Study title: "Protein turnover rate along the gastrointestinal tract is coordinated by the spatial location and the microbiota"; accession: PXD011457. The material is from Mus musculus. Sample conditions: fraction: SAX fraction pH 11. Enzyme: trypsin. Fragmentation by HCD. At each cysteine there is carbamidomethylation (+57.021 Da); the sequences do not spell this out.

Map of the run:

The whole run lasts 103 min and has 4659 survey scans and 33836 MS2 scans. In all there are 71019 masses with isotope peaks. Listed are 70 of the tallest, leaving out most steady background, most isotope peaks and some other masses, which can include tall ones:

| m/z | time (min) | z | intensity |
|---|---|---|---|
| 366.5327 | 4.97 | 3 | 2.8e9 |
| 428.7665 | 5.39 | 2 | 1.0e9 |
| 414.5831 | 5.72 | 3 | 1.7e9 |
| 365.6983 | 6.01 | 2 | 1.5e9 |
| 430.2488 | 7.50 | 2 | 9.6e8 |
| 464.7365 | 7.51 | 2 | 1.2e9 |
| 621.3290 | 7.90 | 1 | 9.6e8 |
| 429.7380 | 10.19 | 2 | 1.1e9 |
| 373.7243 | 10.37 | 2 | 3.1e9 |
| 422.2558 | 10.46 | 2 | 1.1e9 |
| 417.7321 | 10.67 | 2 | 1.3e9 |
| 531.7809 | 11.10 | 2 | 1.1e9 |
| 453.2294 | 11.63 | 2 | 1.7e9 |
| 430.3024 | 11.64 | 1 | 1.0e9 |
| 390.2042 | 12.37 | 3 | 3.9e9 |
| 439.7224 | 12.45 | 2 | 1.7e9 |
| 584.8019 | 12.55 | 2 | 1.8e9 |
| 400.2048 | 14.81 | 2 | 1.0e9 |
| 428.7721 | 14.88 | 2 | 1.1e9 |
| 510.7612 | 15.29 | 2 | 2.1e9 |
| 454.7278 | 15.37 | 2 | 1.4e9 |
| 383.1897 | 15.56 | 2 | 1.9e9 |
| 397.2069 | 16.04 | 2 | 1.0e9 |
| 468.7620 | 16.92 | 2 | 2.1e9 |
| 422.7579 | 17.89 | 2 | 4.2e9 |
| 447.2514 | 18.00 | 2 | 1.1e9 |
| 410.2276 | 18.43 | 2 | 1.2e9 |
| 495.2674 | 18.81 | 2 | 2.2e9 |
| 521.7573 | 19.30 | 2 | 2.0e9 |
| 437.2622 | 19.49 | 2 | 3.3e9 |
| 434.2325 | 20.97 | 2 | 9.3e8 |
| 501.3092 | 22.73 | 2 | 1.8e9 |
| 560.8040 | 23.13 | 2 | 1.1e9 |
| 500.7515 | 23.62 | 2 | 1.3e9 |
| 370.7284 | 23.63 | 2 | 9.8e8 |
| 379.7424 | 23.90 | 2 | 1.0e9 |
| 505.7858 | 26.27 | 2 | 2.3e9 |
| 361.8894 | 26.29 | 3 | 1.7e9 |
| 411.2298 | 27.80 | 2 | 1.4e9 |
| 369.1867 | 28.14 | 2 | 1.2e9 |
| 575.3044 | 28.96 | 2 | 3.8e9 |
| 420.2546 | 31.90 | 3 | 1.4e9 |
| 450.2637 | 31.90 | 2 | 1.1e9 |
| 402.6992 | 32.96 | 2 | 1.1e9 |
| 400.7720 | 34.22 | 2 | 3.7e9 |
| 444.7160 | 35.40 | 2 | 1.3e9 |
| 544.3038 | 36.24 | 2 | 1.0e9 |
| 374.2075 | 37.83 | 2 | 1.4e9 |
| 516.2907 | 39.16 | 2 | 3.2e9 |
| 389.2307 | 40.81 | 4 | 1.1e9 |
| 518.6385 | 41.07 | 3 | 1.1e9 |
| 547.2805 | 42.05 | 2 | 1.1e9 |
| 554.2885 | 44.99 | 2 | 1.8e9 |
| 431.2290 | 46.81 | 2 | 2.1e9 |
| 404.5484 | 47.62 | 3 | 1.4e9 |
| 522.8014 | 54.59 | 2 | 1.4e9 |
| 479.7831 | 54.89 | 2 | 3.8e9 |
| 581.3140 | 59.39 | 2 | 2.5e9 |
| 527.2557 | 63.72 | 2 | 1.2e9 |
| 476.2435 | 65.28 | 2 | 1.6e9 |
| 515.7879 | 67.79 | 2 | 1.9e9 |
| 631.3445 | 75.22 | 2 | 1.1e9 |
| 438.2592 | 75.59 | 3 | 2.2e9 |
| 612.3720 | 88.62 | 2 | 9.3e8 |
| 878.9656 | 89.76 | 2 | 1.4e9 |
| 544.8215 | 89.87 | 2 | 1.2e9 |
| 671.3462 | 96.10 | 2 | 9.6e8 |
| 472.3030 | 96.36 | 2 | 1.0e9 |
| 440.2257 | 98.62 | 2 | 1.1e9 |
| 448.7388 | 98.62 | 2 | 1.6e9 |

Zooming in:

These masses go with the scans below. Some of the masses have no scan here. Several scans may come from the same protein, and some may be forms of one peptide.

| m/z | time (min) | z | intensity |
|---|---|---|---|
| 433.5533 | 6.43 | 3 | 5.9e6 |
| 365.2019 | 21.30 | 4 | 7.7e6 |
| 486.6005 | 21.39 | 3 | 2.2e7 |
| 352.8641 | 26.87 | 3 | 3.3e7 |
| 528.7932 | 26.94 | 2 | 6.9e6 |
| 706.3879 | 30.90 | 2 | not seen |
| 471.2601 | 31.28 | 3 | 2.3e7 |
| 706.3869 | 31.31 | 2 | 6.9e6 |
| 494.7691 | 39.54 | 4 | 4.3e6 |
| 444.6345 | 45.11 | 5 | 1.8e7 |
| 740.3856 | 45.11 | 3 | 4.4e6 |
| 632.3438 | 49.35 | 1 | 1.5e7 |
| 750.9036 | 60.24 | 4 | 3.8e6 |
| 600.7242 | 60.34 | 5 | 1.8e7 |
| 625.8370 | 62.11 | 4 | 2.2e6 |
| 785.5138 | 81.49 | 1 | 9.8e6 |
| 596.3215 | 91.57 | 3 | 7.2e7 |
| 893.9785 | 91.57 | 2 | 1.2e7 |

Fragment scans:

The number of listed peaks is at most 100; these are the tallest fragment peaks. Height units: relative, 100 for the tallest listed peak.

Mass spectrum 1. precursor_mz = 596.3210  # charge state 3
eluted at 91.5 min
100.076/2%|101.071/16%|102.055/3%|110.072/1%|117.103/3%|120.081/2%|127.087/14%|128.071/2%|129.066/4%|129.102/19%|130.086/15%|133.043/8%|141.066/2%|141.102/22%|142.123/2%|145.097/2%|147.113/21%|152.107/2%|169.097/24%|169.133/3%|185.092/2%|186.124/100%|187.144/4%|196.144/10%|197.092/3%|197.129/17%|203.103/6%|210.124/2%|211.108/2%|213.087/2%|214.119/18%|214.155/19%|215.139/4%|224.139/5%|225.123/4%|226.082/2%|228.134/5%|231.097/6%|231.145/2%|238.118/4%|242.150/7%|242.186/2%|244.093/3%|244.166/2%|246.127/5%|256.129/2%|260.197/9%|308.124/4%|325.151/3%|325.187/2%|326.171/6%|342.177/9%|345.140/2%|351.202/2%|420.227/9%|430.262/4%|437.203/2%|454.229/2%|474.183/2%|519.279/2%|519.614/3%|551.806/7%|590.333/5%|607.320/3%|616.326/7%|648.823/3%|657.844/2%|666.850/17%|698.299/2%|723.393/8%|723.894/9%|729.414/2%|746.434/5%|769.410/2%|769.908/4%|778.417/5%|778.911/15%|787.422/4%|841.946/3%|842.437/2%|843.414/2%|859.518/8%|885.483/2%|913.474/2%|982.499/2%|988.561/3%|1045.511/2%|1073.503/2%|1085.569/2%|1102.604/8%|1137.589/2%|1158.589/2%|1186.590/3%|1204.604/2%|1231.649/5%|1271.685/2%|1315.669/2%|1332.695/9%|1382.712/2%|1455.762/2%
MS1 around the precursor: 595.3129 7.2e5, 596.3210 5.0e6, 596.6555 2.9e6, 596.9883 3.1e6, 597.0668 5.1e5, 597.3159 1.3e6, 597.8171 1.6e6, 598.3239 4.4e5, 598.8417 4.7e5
Peak identities: y(1)+ +K (147.113), y(2)+ +L (260.197), y(3)+ +C (420.227), y(5)+ +GL (590.333), y(6)+ +R (746.434), y(7)+ +I (859.518), y(7)++ (430.262), y(8)+ +E (988.561), y(9)+ +N (1102.604), y(9)++ (551.806), y(10)+ +E (1231.649), y(10)++ (616.326), y(11)+ +T (1332.695), y(11)++ (666.850), y(12)++ +L (723.393), y(13)++ +Q (787.422), b(2)+ +NV (214.119), b(3)+ +Q (342.177), y(1)-H2O+ (129.102), y(1)-NH3+ (130.086), y(2)-H2O+ (242.186), y(6)-NH3+ (729.414), y(9)-NH3+ (1085.569), y(10)-H2O++ (607.320), y(11)-NH3+ (1315.669), y(11)-H2O++ (657.844), y(13)-H2O++ (778.417), y(13)-NH3++ (778.911), b(2)-NH3+ (197.092), b(3)-NH3+ (325.151), a(2)+ (186.124), int LT-CO (187.144), int LT-H2O (197.129), int TE-CO (203.103), int TE-H2O (213.087), int QL-CO (214.155), int LT (215.139), int EN-H2O (226.082), int VQ (228.134), int TE (231.097), int QL (242.150), int EN (244.093), int TEN (345.140), int TENE (474.183), Q immonium (101.071), E immonium (102.055), C(cam) immonium (133.043), y(12)++ iso1 (723.894)
Best match: NVQLTENEIRGLCLK
Assignment confidence: 99%

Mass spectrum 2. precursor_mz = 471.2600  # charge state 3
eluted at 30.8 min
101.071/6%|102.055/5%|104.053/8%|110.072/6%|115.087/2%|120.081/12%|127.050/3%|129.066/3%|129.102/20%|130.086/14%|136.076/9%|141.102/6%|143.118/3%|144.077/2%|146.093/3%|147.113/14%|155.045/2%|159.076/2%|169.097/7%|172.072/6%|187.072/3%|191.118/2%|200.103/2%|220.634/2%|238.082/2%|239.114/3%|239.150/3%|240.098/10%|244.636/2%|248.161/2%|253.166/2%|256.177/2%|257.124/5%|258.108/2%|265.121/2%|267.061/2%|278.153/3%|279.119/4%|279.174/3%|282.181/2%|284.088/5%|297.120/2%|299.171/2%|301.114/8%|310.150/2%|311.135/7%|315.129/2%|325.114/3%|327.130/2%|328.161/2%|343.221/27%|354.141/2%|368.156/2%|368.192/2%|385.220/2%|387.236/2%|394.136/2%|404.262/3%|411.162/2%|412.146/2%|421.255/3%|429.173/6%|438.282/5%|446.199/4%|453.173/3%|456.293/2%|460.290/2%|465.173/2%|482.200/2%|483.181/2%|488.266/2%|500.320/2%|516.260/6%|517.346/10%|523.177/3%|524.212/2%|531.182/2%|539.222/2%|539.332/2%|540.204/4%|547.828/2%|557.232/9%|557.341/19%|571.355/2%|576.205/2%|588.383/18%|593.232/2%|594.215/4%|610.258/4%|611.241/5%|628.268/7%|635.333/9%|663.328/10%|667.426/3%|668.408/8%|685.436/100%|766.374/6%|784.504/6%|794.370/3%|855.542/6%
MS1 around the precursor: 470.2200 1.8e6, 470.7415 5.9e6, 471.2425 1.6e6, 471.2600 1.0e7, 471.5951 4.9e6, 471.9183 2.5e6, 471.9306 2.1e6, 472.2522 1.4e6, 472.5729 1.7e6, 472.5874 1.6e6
Peak identities: y(1)+ +K (147.113), y(2)+ +T (248.161), y(3)+ +R (404.262), y(4)+ +L (517.346), y(5)+ +A (588.383), y(6)+ +P (685.436), y(6)++ (343.221), y(7)+ +V (784.504), y(8)+ +A (855.542), b(2)+ +NG (172.072), b(3)+ +E (301.114), b(4)+ +Q (429.173), b(5)+ +Q (557.232), b(6)+ +A (628.268), y(1)-H2O+ (129.102), y(1)-NH3+ (130.086), y(3)-NH3+ (387.236), y(4)-NH3+ (500.320), y(5)-NH3+ (571.355), y(6)-H2O+ (667.426), y(6)-NH3+ (668.408), b(2)-NH3+ (155.045), b(3)-NH3+ (284.088), b(4)-H2O+ (411.162), b(4)-NH3+ (412.146), b(5)-H2O+ (539.222), b(5)-NH3+ (540.204), b(6)-H2O+ (610.258), b(6)-NH3+ (611.241), a(2)+ (144.077), int PA-CO (141.102), int GE-CO (159.076), int PA (169.097), int GE (187.072), int QA (200.103), int EQ-H2O (240.098), int QQ (257.124), int EQ (258.108), int PAL (282.181), int GEQ-H2O (297.120), int QAV (299.171), int GEQ (315.129), int QQA (328.161), int PALR (438.282), int PALRT (539.332), Q immonium (101.071), E immonium (102.055)
Best match: NGEQQAVPALRTK
Assignment confidence: 99%

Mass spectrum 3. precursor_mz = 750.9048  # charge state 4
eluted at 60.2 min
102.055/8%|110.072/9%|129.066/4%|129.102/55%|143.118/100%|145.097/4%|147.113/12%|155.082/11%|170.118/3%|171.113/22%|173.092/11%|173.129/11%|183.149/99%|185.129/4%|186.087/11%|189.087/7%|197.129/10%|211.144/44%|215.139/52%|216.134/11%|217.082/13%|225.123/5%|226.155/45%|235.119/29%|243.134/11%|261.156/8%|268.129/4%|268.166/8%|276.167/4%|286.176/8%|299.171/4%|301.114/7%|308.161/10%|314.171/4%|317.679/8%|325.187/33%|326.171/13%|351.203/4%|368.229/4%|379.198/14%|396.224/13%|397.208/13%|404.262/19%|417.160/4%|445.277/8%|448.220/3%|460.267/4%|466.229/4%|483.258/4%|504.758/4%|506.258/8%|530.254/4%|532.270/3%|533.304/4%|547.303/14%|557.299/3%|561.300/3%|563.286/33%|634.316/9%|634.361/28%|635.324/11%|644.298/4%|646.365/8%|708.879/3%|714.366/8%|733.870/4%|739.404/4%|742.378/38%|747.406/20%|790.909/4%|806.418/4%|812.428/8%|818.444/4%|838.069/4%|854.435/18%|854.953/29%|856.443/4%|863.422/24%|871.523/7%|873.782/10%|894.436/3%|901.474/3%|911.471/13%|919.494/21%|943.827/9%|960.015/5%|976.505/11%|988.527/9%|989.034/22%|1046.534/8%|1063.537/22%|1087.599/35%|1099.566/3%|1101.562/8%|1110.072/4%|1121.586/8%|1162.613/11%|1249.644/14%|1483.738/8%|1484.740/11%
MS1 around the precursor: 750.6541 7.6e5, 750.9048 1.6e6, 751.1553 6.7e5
Peak identities: y(1)+ +K (147.113), y(3)+ +TR (404.262), y(4)+ +E (533.304), y(5)+ +T (634.361), y(5)++ (317.679), y(7)+ +ND (863.422), y(8)+ +L (976.505), y(8)+++ (326.171), y(9)+ +S (1063.537), y(9)++ (532.270), y(10)+ +V (1162.613), y(11)+ +S (1249.644), y(13)+ +PH (1483.738), y(13)++ (742.378), y(14)++ +K (806.418), y(15)++ +P (854.953), y(17)++ +PL (960.015), y(18)++ +G (988.527), y(20)++ +QD (1110.072), y(24)+++ (873.782), y(25)+++ +L (911.471), y(26)+++ +P (943.827), b(2)+ +AV (171.113), b(3)+ +P (268.166), b(13)++ (646.365), b(18)++ (919.494), y(1)-H2O+ (129.102), y(13)-NH3++ (733.870), y(20)-NH3++ (1101.562), a(2)+ (143.118), int LNA (299.171), int QDG (301.114), int PLN (325.187), int PLNA (396.224), int PKPH (460.267), int PLNAS (483.258), E immonium (102.055), H immonium (110.072), y(18)++ iso1 (989.034), y(13)+ iso1 (1484.740)
Best match: AVPLNASKQDGPLPKPHSVSLNDTETRK via the M+1 peak
Assignment confidence: 99%

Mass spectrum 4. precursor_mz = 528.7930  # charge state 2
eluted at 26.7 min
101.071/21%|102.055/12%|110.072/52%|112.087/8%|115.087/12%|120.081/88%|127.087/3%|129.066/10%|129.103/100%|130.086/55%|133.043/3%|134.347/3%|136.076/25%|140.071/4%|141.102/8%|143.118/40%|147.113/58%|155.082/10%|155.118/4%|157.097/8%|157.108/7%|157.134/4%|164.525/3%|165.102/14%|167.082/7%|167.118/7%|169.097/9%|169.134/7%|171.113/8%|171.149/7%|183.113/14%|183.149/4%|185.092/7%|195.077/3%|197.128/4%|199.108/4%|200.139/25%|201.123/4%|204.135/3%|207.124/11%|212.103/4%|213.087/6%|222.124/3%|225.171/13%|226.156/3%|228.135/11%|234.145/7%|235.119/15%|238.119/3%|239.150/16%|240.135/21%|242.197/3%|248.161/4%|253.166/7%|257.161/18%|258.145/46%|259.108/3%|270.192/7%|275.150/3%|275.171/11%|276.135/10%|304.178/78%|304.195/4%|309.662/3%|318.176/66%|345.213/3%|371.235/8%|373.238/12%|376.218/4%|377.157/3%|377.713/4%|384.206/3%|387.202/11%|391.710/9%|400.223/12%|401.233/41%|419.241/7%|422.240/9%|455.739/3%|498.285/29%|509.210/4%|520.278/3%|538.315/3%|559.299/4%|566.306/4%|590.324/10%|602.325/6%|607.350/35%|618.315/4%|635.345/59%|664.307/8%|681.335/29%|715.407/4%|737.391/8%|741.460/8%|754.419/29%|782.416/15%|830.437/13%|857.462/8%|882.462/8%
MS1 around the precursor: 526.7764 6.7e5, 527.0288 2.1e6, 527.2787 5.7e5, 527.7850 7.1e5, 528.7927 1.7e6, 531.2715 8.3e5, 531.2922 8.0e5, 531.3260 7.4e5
Peak identities: y(1)+ +K (147.113), y(2)+ +Q (275.171), y(3)+ +F (422.240), y(4)+ +H (559.299), b(2)+ +RI (270.192), b(3)+ +M (401.233), b(4)+ +P (498.285), b(5)+ +H (635.345), b(5)++ (318.176), b(6)+ +F (782.416), b(6)++ (391.710), b(7)++ +Q (455.739), y(1)-H2O+ (129.103), y(1)-NH3+ (130.086), y(2)-H2O+ (257.161), y(2)-NH3+ (258.145), b(2)-NH3+ (253.166), b(3)-NH3+ (384.206), b(5)-NH3+ (618.315), b(5)-NH3++ (309.662), a(2)+ (242.197), a(3)+ (373.238), a(5)+ (607.350), a(6)+ (754.419), p-NH3++ (520.278), int PH-CO (207.124), int PH (235.119), int FQ (276.135), Q immonium (101.071), H immonium (110.072), R-NH3 immonium (112.087), F immonium (120.081)
Best match: RIMPHFQK
Assignment confidence: 99%
Probably mixed in: RYVFDTQK (2+, m/z 528.78): y(3)+ (376.218), b(3)+ (419.241), b(4)+ (566.306), b(5)+ (681.335)

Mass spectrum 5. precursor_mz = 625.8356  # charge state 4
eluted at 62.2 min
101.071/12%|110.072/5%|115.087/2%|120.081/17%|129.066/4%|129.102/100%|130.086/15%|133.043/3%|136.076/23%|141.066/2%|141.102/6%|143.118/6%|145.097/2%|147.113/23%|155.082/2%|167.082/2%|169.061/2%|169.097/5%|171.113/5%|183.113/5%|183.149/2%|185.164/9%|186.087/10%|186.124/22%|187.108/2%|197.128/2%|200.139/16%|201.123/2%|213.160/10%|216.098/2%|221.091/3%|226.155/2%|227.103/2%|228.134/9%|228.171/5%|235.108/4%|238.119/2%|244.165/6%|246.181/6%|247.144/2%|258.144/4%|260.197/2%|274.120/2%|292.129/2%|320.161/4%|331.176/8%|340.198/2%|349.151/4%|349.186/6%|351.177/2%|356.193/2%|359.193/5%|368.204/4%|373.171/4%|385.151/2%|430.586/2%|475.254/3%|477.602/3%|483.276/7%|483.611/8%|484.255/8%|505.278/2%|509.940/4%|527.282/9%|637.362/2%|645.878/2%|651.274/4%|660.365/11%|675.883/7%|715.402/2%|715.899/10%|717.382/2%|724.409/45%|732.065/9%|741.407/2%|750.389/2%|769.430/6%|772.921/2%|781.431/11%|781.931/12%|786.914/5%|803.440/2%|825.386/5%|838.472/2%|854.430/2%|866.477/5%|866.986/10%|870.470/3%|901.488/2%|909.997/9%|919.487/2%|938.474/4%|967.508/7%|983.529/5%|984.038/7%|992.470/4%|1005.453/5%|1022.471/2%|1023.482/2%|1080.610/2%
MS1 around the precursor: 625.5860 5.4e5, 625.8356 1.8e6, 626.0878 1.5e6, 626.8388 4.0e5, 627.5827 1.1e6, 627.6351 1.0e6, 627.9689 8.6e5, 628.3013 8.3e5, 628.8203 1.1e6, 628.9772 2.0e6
Peak identities: y(1)+ +K (147.113), y(7)+ (769.430), y(8)+ +T (870.470), y(10)+ +PI (1080.610), y(13)++ +GGR (675.883), y(14)++ +P (724.409), y(14)+++ (483.276), y(15)++ +N (781.431), y(17)++ +GL (866.477), y(18)++ +S (909.997), y(19)++ +F (983.529), b(2)+ +GK (186.124), b(3)+ +Y (349.186), b(8)+ (825.386), b(9)+ +L (938.474), y(1)-H2O+ (129.102), y(1)-NH3+ (130.086), y(2)-H2O+ (200.139), y(2)-NH3+ (201.123), y(14)-H2O++ (715.402), y(14)-NH3++ (715.899), y(15)-NH3++ (772.921), y(18)-NH3++ (901.488), b(2)-NH3+ (169.097), b(3)-H2O+ (331.176), int SGL (258.144), int FSG-H2O (274.120), int FSG (292.129), int YGQ (349.151), int PRN (368.204), Q immonium (101.071), F immonium (120.081), Y immonium (136.076), y(14)+++ iso1 (483.611), y(15)++ iso1 (781.931), y(17)++ iso1 (866.986), y(19)++ iso1 (984.038)
Best match: GKYGQFSGLNPGGRPITPPRNSAK via the M+1 peak
Assignment confidence: 99%

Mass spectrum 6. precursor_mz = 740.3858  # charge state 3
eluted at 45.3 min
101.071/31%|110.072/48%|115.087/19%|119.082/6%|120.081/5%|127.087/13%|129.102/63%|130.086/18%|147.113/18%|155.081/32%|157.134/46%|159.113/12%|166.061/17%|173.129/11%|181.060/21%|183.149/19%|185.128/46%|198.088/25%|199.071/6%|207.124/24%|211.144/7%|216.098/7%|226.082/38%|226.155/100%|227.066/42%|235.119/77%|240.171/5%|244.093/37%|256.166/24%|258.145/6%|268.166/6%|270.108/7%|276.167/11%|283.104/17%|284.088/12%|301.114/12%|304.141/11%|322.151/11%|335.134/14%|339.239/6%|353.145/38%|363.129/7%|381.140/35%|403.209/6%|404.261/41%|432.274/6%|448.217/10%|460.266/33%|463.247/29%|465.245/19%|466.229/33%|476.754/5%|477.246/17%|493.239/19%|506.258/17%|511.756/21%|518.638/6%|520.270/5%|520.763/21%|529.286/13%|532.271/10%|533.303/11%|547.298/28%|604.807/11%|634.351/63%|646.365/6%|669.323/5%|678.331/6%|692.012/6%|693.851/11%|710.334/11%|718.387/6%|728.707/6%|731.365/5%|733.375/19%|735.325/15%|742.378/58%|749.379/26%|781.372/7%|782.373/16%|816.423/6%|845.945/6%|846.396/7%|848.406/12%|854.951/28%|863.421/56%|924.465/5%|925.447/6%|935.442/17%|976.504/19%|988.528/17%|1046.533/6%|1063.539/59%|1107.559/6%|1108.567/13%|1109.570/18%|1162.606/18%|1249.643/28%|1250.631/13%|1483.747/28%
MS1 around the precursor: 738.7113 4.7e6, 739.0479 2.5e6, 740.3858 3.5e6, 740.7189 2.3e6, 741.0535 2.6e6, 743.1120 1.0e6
Peak identities: y(1)+ +K (147.113), y(3)+ +TR (404.261), y(4)+ +E (533.303), y(5)+ +T (634.351), y(6)+ +D (749.379), y(7)+ +N (863.421), y(8)+ +L (976.504), y(9)+ +S (1063.539), y(9)++ (532.271), y(10)+ +V (1162.606), y(11)+ +S (1249.643), y(12)++ +H (693.851), y(13)+ +P (1483.747), y(13)++ (742.378), y(15)++ +PK (854.951), y(18)++ +GPL (988.528), b(2)+ +QD (244.093), b(3)+ +G (301.114), y(1)-H2O+ (129.102), y(1)-NH3+ (130.086), y(6)-H2O+ (731.365), y(7)-NH3+ (846.396), y(13)-H2O++ (733.375), y(15)-H2O++ (845.945), b(2)-H2O+ (226.082), b(2)-NH3+ (227.066), b(3)-H2O+ (283.104), b(3)-NH3+ (284.088), b(4)-NH3+ (381.140), b(5)-H2O+ (493.239), b(7)-H2O+ (718.387), b(8)-NH3+ (816.423), b(9)-H2O++ (476.754), b(9)-NH3++ (477.246), b(10)-H2O++ (520.270), b(10)-NH3++ (520.763), a(1)+ (101.071), a(2)+ (216.098), int GP-CO (127.087), int GP (155.081), int PL-CO (183.149), int PH-CO (207.124), int PL (211.144), int PK (226.155), int PH (235.119), int GPL (268.166), int DGP (270.108), int PHS-H2O (304.141), int PHS (322.151), int LPK (339.239), int PKPH (460.266), int PKPHS (547.298), int PKPHSV (646.365), H immonium (110.072)
Best match: QDGPLPKPHSVSLNDTETRK
Assignment confidence: 99%

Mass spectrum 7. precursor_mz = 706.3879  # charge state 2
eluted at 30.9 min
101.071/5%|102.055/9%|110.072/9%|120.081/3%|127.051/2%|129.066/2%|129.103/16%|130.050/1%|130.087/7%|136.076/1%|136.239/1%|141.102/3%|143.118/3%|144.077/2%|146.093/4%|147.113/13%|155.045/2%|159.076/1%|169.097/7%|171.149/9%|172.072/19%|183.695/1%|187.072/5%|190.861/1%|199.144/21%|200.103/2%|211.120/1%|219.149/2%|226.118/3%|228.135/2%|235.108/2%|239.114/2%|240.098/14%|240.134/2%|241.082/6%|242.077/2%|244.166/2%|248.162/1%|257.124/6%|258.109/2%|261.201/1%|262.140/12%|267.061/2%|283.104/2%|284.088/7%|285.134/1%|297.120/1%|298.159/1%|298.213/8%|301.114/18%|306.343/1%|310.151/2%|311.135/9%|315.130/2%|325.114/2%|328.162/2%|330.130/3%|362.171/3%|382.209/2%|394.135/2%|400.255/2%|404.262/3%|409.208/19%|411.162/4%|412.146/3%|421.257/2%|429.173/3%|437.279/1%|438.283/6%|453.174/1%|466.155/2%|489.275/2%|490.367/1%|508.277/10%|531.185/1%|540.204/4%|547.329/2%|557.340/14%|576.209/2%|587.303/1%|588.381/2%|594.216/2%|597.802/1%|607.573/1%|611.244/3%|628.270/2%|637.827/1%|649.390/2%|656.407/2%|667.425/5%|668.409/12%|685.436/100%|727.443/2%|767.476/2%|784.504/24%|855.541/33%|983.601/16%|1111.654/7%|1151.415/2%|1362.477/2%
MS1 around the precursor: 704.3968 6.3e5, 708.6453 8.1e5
The same neutral mass as scan 2, at another charge and at about the same time. The peaks in common include that scan's b(6)+, y(1)+, y(2)+, y(3)+, y(5)+, y(6)+, y(7)+ and y(8)+.
Peak identities: y(1)+ +K (147.113), y(2)+ +T (248.162), y(3)+ +R (404.262), y(5)+ +AL (588.381), y(6)+ +P (685.436), y(7)+ +V (784.504), y(8)+ +A (855.541), y(9)+ +Q (983.601), y(10)+ +Q (1111.654), b(2)+ +NG (172.072), b(3)+ +E (301.114), b(4)+ +Q (429.173), b(6)+ +QA (628.270), y(1)-H2O+ (129.103), y(1)-NH3+ (130.087), y(6)-H2O+ (667.425), y(6)-NH3+ (668.409), y(7)-NH3+ (767.476), y(10)-H2O++ (547.329), b(2)-NH3+ (155.045), b(3)-H2O+ (283.104), b(3)-NH3+ (284.088), b(4)-H2O+ (411.162), b(4)-NH3+ (412.146), b(5)-NH3+ (540.204), b(6)-NH3+ (611.244), a(2)+ (144.077), int PA-CO (141.102), int GE-CO (159.076), int PA (169.097), int GE (187.072), int QA (200.103), int EQ-H2O (240.098), int QQ (257.124), int EQ (258.109), int GEQ-H2O (297.120), int GEQ (315.130), int QQA (328.162), int PALR (438.283), Q immonium (101.071), E immonium (102.055)
Best match: NGEQQAVPALRTK
Assignment confidence: 99%

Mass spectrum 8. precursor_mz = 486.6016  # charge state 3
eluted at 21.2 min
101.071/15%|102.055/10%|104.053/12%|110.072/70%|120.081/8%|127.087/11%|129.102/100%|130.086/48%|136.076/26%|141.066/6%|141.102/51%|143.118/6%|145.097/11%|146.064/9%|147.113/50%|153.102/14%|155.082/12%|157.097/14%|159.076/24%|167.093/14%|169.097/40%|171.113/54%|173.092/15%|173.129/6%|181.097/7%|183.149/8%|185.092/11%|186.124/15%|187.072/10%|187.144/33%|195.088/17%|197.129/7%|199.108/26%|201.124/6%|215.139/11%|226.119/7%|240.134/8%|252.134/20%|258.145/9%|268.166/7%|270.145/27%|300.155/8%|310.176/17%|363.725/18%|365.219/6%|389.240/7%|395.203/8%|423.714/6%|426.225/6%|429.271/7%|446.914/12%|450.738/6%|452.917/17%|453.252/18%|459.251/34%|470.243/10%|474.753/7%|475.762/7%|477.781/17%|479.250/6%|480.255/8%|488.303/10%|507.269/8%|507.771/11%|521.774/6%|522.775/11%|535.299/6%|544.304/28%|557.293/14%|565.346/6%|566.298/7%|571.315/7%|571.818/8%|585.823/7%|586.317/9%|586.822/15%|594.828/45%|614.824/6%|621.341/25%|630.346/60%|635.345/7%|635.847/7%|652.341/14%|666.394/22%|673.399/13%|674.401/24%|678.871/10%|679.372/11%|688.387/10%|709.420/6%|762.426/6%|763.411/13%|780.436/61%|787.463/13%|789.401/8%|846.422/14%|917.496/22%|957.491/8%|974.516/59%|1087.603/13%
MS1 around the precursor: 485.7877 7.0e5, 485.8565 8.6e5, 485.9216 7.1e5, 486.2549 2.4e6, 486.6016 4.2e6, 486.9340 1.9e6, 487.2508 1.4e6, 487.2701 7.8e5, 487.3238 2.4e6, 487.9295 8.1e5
Peak identities: y(1)+ +K (147.113), y(2)+ +Y (310.176), y(4)+ +RV (565.346), y(5)+ +T (666.394), y(6)+ +N (780.436), y(7)+ +H (917.496), y(7)++ (459.251), y(8)+ +G (974.516), y(9)+ +L (1087.603), y(9)++ (544.304), y(10)++ +T (594.828), y(11)++ +A (630.346), y(12)++ +P (678.871), y(12)+++ (452.917), b(2)+ +TP (199.108), b(3)+ +A (270.145), y(1)-H2O+ (129.102), y(1)-NH3+ (130.086), y(6)-H2O+ (762.426), y(6)-NH3+ (763.411), y(7)-NH3++ (450.738), y(8)-NH3+ (957.491), y(8)-NH3++ (479.250), y(9)-H2O++ (535.299), y(10)-H2O++ (585.823), y(10)-NH3++ (586.317), y(11)-H2O++ (621.341), b(2)-H2O+ (181.097), b(3)-H2O+ (252.134), b(11)-NH3++ (566.298), a(2)+ (171.113), int PA-CO (141.102), int AT-CO (145.097), int AT-H2O (155.082), int GH-CO (167.093), int PA (169.097), int AT (173.092), int TL-CO (187.144), int GH (195.088), int TL-H2O (197.129), int TL (215.139), H immonium (110.072), Y immonium (136.076), y(12)+++ iso1 (453.252), y(12)++ iso1 (679.372)
Best match: TPATLGHNTRVYK
Assignment confidence: 99%

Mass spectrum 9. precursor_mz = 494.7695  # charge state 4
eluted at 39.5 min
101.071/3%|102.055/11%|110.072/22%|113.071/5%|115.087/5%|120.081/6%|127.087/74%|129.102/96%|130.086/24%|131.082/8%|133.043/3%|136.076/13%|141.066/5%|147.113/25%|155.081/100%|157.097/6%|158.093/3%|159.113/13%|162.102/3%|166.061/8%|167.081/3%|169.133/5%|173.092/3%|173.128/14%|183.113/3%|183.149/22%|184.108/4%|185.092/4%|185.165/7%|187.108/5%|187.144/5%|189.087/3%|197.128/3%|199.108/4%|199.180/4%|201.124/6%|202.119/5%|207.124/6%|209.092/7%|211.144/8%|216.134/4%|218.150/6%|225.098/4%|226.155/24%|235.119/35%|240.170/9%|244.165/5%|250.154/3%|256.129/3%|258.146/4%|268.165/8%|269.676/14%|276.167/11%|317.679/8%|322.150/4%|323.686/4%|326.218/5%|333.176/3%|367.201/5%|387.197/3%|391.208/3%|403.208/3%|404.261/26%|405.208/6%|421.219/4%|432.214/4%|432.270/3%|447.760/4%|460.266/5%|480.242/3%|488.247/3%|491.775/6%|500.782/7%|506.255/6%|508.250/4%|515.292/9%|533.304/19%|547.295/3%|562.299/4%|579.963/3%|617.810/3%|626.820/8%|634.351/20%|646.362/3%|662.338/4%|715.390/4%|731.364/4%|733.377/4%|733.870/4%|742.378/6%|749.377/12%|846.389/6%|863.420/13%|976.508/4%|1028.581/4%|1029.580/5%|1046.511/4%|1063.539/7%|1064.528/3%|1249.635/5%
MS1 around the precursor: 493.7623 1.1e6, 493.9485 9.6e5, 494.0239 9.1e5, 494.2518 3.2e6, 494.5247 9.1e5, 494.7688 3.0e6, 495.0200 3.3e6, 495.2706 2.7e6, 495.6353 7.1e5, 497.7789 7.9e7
Compared with scan 6, the neutral mass is about 243.09 Da lighter. The peaks in common include that scan's y(4)+, y(5)+, y(6)+, y(7)+, y(8)+, y(9)+, y(11)+ and y(13)++.
Peak identities: y(1)+ +K (147.113), y(3)+ +TR (404.261), y(4)+ +E (533.304), y(5)+ +T (634.351), y(5)++ (317.679), y(6)+ +D (749.377), y(7)+ +N (863.420), y(7)++ (432.214), y(8)+ +L (976.508), y(9)+ +S (1063.539), y(11)+ +SV (1249.635), y(13)++ +PH (742.378), b(2)+ +GP (155.081), b(3)+ +L (268.165), b(10)++ (500.782), y(1)-H2O+ (129.102), y(1)-NH3+ (130.086), y(4)-H2O+ (515.292), y(6)-H2O+ (731.364), y(7)-NH3+ (846.389), y(8)-NH3++ (480.242), y(9)-NH3+ (1046.511), y(13)-H2O++ (733.377), y(13)-NH3++ (733.870), b(3)-H2O+ (250.154), b(10)-H2O++ (491.775), a(2)+ (127.087), a(3)+ (240.170), int SV-CO (159.113), int SL-CO (173.128), int SL-H2O (183.113), int PL-CO (183.149), int SV (187.108), int SL (201.124), int PH-CO (207.124), int PL (211.144), int HS (225.098), int PK (226.155), int PH (235.119), int PHS (322.150), int ETR (387.197), int PHSV (421.219), int PKPH (460.266), int TETR (488.247), int PHSVS (508.250), int PKPHS (547.295), int PKPHSV (646.362), E immonium (102.055), H immonium (110.072)
Best match: GPLPKPHSVSLNDTETRK
Assignment confidence: 99%

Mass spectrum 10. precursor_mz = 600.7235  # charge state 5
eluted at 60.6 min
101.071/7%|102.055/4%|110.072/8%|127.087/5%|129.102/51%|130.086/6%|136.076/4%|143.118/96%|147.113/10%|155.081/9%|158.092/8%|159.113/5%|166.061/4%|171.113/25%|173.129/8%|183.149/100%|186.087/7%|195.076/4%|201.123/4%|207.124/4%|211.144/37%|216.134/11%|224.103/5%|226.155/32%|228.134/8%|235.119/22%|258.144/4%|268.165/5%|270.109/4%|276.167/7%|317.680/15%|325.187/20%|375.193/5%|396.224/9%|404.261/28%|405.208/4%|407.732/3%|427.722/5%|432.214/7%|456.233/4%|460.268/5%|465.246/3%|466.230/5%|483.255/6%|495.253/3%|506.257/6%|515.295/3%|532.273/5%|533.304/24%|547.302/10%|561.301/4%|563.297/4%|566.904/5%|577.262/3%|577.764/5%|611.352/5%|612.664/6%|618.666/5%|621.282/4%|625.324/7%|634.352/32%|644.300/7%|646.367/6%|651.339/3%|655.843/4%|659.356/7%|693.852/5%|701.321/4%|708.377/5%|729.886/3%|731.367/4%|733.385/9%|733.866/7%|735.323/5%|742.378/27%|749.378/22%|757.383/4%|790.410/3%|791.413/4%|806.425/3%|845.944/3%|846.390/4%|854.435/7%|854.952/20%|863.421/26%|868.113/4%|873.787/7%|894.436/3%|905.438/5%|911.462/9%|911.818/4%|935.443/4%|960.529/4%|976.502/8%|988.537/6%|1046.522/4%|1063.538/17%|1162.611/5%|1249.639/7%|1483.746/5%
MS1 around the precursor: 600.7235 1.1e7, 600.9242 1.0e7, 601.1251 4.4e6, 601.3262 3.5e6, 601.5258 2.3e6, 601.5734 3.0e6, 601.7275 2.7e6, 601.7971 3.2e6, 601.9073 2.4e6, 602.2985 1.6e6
Against scan 6, the neutral mass is about 780.45 Da heavier. Recurring here: scan 6's y(9)++, y(10)+, y(11)+, y(12)++, y(13)+, y(13)++, y(15)++ and y(18)++.
Peak identities: y(1)+ +K (147.113), y(3)+ +TR (404.261), y(4)+ +E (533.304), y(5)+ +T (634.352), y(5)++ (317.680), y(6)+ +D (749.378), y(6)++ (375.193), y(7)+ +N (863.421), y(7)++ (432.214), y(8)+ +L (976.502), y(9)+ +S (1063.538), y(9)++ (532.273), y(10)+ +V (1162.611), y(11)+ +S (1249.639), y(11)++ (625.324), y(12)++ +H (693.852), y(13)+ +P (1483.746), y(13)++ (742.378), y(13)+++ (495.253), y(14)++ +K (806.425), y(15)++ +P (854.952), y(18)++ +GPL (988.537), y(18)+++ (659.356), y(24)+++ (873.787), b(2)+ +AV (171.113), b(3)+ +P (268.165), y(1)-H2O+ (129.102), y(1)-NH3+ (130.086), y(4)-H2O+ (515.295), y(6)-H2O+ (731.367), y(7)-NH3+ (846.390), y(13)-NH3++ (733.866), y(15)-H2O++ (845.944), b(19)-NH3++ (960.529), a(2)+ (143.118), int GP-CO (127.087), int GP (155.081), int NA-CO (158.092), int SL-CO (173.129), int PL-CO (183.149), int NA (186.087), int SL (201.123), int PH-CO (207.124), int PL (211.144), int SK (216.134), int PK (226.155), int LN (228.134), int PH (235.119), int DGP (270.109), int PLN (325.187), int PLNA (396.224), int PKPH (460.268), int PLNAS (483.255), int PKPHS (547.302), int PLNASK (611.352), int PKPHSV (646.367), Q immonium (101.071), E immonium (102.055), H immonium (110.072)
Best match: AVPLNASKQDGPLPKPHSVSLNDTETRK
Assignment confidence: 99%

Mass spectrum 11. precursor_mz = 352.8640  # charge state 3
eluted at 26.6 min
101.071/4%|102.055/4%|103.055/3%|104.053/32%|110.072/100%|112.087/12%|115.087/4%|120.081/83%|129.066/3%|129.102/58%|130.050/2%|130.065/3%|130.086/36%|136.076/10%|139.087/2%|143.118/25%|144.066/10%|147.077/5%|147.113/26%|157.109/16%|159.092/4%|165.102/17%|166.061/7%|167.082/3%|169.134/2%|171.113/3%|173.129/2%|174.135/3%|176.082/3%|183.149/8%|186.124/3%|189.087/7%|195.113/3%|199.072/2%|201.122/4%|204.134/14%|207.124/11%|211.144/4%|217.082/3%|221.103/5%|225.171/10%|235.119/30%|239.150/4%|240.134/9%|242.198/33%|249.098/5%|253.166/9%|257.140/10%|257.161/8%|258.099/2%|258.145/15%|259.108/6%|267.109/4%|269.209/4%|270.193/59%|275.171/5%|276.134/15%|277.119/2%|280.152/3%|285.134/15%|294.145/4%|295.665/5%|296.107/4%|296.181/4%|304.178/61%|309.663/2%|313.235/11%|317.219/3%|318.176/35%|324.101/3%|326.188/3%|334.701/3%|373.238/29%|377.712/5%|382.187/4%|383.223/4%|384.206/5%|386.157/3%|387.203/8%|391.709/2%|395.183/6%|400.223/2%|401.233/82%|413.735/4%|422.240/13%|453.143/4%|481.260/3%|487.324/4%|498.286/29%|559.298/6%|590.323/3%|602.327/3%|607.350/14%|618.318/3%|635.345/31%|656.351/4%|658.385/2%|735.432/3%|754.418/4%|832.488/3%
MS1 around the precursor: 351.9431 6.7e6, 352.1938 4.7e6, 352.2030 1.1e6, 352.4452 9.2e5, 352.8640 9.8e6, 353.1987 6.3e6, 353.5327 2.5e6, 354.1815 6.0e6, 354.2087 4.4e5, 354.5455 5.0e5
Same neutral mass as scan 4, at another charge and at about the same time. Shared peaks include scan 4's b(4)+, b(5)+, b(5)++, b(6)++, y(1)+, y(2)+, y(3)+ and y(4)+.
Peak identities: y(1)+ +K (147.113), y(2)+ +Q (275.171), y(3)+ +F (422.240), y(4)+ +H (559.298), y(4)++ (280.152), y(5)+ +P (656.351), b(2)+ +RI (270.193), b(3)+ +M (401.233), b(3)++ (201.122), b(4)+ +P (498.286), b(5)+ +H (635.345), b(5)++ (318.176), b(6)++ +F (391.709), y(1)-H2O+ (129.102), y(1)-NH3+ (130.086), y(2)-H2O+ (257.161), y(2)-NH3+ (258.145), b(2)-NH3+ (253.166), b(3)-H2O+ (383.223), b(3)-NH3+ (384.206), b(4)-NH3+ (481.260), b(5)-NH3+ (618.318), b(5)-NH3++ (309.663), a(2)+ (242.198), a(3)+ (373.238), a(5)+ (607.350), int PH-CO (207.124), int PH (235.119), int HF-CO (257.140), int FQ (276.134), int HF (285.134), int PHF (382.187), Q immonium (101.071), M immonium (104.053), H immonium (110.072), R-NH3 immonium (112.087), F immonium (120.081)
Best match: RIMPHFQK
Assignment confidence: 99%

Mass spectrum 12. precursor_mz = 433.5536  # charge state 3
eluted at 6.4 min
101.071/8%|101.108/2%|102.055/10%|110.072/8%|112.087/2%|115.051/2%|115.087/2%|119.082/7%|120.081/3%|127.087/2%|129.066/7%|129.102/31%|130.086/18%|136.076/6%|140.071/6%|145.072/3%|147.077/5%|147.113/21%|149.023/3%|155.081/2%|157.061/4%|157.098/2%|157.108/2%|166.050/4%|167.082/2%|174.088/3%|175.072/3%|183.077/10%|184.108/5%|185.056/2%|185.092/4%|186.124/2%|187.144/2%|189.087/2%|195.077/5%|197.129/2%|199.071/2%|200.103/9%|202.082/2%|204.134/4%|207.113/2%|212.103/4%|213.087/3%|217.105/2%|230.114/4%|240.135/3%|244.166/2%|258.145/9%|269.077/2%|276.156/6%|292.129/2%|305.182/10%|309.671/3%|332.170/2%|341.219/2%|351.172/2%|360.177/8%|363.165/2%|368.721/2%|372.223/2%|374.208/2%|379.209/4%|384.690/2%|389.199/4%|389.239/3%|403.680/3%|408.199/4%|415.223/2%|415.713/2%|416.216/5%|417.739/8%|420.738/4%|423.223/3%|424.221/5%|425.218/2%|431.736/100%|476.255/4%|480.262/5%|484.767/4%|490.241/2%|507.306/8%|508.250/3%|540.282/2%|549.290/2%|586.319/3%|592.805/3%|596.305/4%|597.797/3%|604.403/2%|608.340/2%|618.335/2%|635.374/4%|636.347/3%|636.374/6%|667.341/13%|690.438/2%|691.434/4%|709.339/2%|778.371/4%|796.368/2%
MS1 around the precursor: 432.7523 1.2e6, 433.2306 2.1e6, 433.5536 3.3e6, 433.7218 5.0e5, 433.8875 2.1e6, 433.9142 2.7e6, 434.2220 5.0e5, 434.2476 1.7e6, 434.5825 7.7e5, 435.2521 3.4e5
Peak identities: y(1)+ +K (147.113), y(2)+ +E (276.156), y(3)+ +L (389.239), y(7)++ (420.738), y(8)++ +Q (484.767), y(9)++ +E (549.290), y(10)++ +S (592.805), b(2)+ +NS (202.082), y(1)-H2O+ (129.102), y(1)-NH3+ (130.086), y(2)-H2O+ (258.145), y(5)-NH3+ (596.305), y(8)-NH3++ (476.255), y(9)-H2O++ (540.282), b(2)-NH3+ (185.056), a(2)+ (174.088), Q immonium (101.071), K immonium (101.108), E immonium (102.055), H immonium (110.072), R-NH3 immonium (112.087)
Best match: NSEQARSHLEK
Assignment confidence: 99%

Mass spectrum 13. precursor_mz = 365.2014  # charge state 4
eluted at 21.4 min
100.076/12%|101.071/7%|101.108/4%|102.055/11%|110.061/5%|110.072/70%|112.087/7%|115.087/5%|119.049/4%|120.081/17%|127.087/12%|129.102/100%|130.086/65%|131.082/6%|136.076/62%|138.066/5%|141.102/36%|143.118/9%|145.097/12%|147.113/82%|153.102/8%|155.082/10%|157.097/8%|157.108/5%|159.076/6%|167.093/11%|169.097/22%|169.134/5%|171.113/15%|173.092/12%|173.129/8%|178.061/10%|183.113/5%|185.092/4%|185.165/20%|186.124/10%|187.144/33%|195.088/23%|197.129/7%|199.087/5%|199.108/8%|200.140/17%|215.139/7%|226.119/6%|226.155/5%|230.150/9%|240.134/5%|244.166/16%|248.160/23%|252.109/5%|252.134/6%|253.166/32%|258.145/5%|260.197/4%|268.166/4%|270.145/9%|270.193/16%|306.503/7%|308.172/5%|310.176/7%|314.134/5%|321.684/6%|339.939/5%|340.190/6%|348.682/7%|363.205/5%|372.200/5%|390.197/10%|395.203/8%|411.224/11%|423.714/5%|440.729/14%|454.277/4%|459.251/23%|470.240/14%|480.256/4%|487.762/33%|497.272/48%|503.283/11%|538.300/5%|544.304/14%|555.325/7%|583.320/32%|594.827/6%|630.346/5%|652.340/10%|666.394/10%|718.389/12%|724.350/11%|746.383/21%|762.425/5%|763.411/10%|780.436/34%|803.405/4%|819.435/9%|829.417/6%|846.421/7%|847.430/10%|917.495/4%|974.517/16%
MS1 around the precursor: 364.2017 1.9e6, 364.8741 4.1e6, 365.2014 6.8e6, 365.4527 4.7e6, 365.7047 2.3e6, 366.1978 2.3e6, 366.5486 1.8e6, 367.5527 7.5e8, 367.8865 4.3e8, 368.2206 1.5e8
The same neutral mass as scan 8, at another charge and at about the same time. The peaks in common include that scan's y(5)+, y(6)+, y(7)+, y(7)++, y(8)+, y(9)++, y(10)++ and y(11)++.
Peak identities: y(1)+ +K (147.113), y(2)+ +Y (310.176), y(5)+ +TRV (666.394), y(6)+ +N (780.436), y(7)+ +H (917.495), y(7)++ (459.251), y(7)+++ (306.503), y(8)+ +G (974.517), y(8)++ (487.762), y(9)++ +L (544.304), y(9)+++ (363.205), y(10)++ +T (594.827), y(11)++ +A (630.346), y(12)++++ +P (339.939), b(2)+ +TP (199.108), b(3)+ +A (270.145), y(1)-H2O+ (129.102), y(1)-NH3+ (130.086), y(6)-H2O+ (762.425), y(6)-NH3+ (763.411), b(3)-H2O+ (252.134), a(2)+ (171.113), int LGH (308.172), int NTR (372.200), K immonium (101.108), H immonium (110.072), R-NH3 immonium (112.087), Y immonium (136.076), y(12)++++ iso1 (340.190)
Best match: TPATLGHNTRVYK
Assignment confidence: 99%

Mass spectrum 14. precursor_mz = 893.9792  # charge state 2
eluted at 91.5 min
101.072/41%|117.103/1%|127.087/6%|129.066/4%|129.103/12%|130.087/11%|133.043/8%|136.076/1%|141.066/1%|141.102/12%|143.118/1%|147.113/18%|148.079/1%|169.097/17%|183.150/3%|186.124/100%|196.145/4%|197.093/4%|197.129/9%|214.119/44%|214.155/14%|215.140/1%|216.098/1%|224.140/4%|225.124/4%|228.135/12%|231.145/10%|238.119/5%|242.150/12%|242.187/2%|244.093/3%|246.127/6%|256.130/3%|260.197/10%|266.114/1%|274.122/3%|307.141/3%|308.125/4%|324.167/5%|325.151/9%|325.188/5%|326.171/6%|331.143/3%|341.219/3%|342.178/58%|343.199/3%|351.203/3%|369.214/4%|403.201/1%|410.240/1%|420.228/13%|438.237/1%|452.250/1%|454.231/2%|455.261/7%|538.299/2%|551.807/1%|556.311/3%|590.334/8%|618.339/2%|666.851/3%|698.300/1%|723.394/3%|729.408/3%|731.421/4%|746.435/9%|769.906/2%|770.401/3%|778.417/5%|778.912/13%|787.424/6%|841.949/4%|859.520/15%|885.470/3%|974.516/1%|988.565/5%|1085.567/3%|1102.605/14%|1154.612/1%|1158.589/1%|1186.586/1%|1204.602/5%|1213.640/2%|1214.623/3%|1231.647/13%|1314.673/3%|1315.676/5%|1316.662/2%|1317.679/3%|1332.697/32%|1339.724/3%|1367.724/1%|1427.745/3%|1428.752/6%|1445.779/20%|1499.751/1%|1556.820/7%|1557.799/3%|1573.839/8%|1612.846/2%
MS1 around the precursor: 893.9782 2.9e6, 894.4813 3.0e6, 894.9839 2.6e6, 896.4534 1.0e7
The same neutral mass as scan 1, in a different charge state and at about the same time. The peaks in common include that scan's y(8)+, y(9)+, y(9)++, y(10)+, y(11)+, y(11)++, y(12)++ and y(13)++.
Peak identities: y(1)+ +K (147.113), y(2)+ +L (260.197), y(3)+ +C (420.228), y(5)+ +GL (590.334), y(6)+ +R (746.435), y(7)+ +I (859.520), y(8)+ +E (988.565), y(9)+ +N (1102.605), y(9)++ (551.807), y(10)+ +E (1231.647), y(11)+ +T (1332.697), y(11)++ (666.851), y(12)+ +L (1445.779), y(12)++ (723.394), y(13)+ +Q (1573.839), y(13)++ (787.424), b(2)+ +NV (214.119), b(3)+ +Q (342.178), b(4)+ +L (455.261), b(5)+ +T (556.311), b(12)+ (1367.724), y(1)-H2O+ (129.103), y(1)-NH3+ (130.087), y(2)-H2O+ (242.187), y(3)-NH3+ (403.201), y(6)-NH3+ (729.408), y(10)-H2O+ (1213.640), y(10)-NH3+ (1214.623), y(11)-NH3+ (1315.676), y(12)-NH3+ (1428.752), y(13)-NH3+ (1556.820), y(13)-H2O++ (778.417), y(13)-NH3++ (778.912), b(2)-NH3+ (197.093), b(3)-H2O+ (324.167), b(3)-NH3+ (325.151), b(4)-NH3+ (438.237), b(5)-H2O+ (538.299), a(2)+ (186.124), p-NH3++ (885.470), int LT-H2O (197.129), int QL-CO (214.155), int LT (215.140), int EN-CO (216.098), int VQ (228.135), int QL (242.150), int EN (244.093), int LC-CO (246.127), int LC (274.122), int QLT-H2O (325.188), int GLC (331.143), int VQL (341.219), int QLT (343.199), Q immonium (101.072), C(cam) immonium (133.043)
Best match: NVQLTENEIRGLCLK
Assignment confidence: 99%

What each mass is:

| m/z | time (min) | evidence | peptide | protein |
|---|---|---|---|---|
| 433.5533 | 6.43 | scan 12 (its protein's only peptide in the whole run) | NSEQARSHLEK | Mau2 (rests on one peptide) |
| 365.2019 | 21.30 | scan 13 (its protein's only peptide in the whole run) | TPATLGHNTRVYK | Ugt2b17 (rests on one peptide) |
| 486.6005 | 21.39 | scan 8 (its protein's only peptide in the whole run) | TPATLGHNTRVYK | Ugt2b17 (rests on one peptide) |
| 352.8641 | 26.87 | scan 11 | RIMPHFQK | Pdia5 |
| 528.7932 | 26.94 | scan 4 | RIMPHFQK | Pdia5 |
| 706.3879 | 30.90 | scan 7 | NGEQQAVPALRTK | Pdia5 |
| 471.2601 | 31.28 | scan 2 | NGEQQAVPALRTK | Pdia5 |
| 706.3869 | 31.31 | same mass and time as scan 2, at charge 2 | NGEQQAVPALRTK | Pdia5 |
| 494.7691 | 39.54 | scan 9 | GPLPKPHSVSLNDTETRK | Vapa |
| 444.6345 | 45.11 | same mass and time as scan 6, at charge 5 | QDGPLPKPHSVSLNDTETRK | Vapa |
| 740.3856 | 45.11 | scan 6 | QDGPLPKPHSVSLNDTETRK | Vapa |
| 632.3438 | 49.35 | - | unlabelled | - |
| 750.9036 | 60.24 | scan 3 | AVPLNASKQDGPLPKPHSVSLNDTETRK via the M+1 peak | Vapa |
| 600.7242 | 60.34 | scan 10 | AVPLNASKQDGPLPKPHSVSLNDTETRK | Vapa |
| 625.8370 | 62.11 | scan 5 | GKYGQFSGLNPGGRPITPPRNSAK via the M+1 peak | Ppp1ca |
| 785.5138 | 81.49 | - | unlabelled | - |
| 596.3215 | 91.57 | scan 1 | NVQLTENEIRGLCLK | Ppp1ca |
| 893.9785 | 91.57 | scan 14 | NVQLTENEIRGLCLK | Ppp1ca |

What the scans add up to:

- Scans 1, 5 and 14: 2 peptides of Serine/threonine-protein phosphatase PP1-alpha catalytic subunit (Ppp1ca, P62137). These scans cover residues 27-41 and 304-327 of its 330 residues.
- Scans 2, 4, 7 and 11: 2 peptides of Protein disulfide-isomerase A5 (Pdia5, Q921X9). These scans cover residues 185-192 and 358-370 of its 517 residues.
- Scans 3, 6, 9 and 10: 3 peptides of Vesicle-associated membrane protein-associated protein A (Vapa, Q9WV55). These scans cover residues 147-174 of its 249 residues.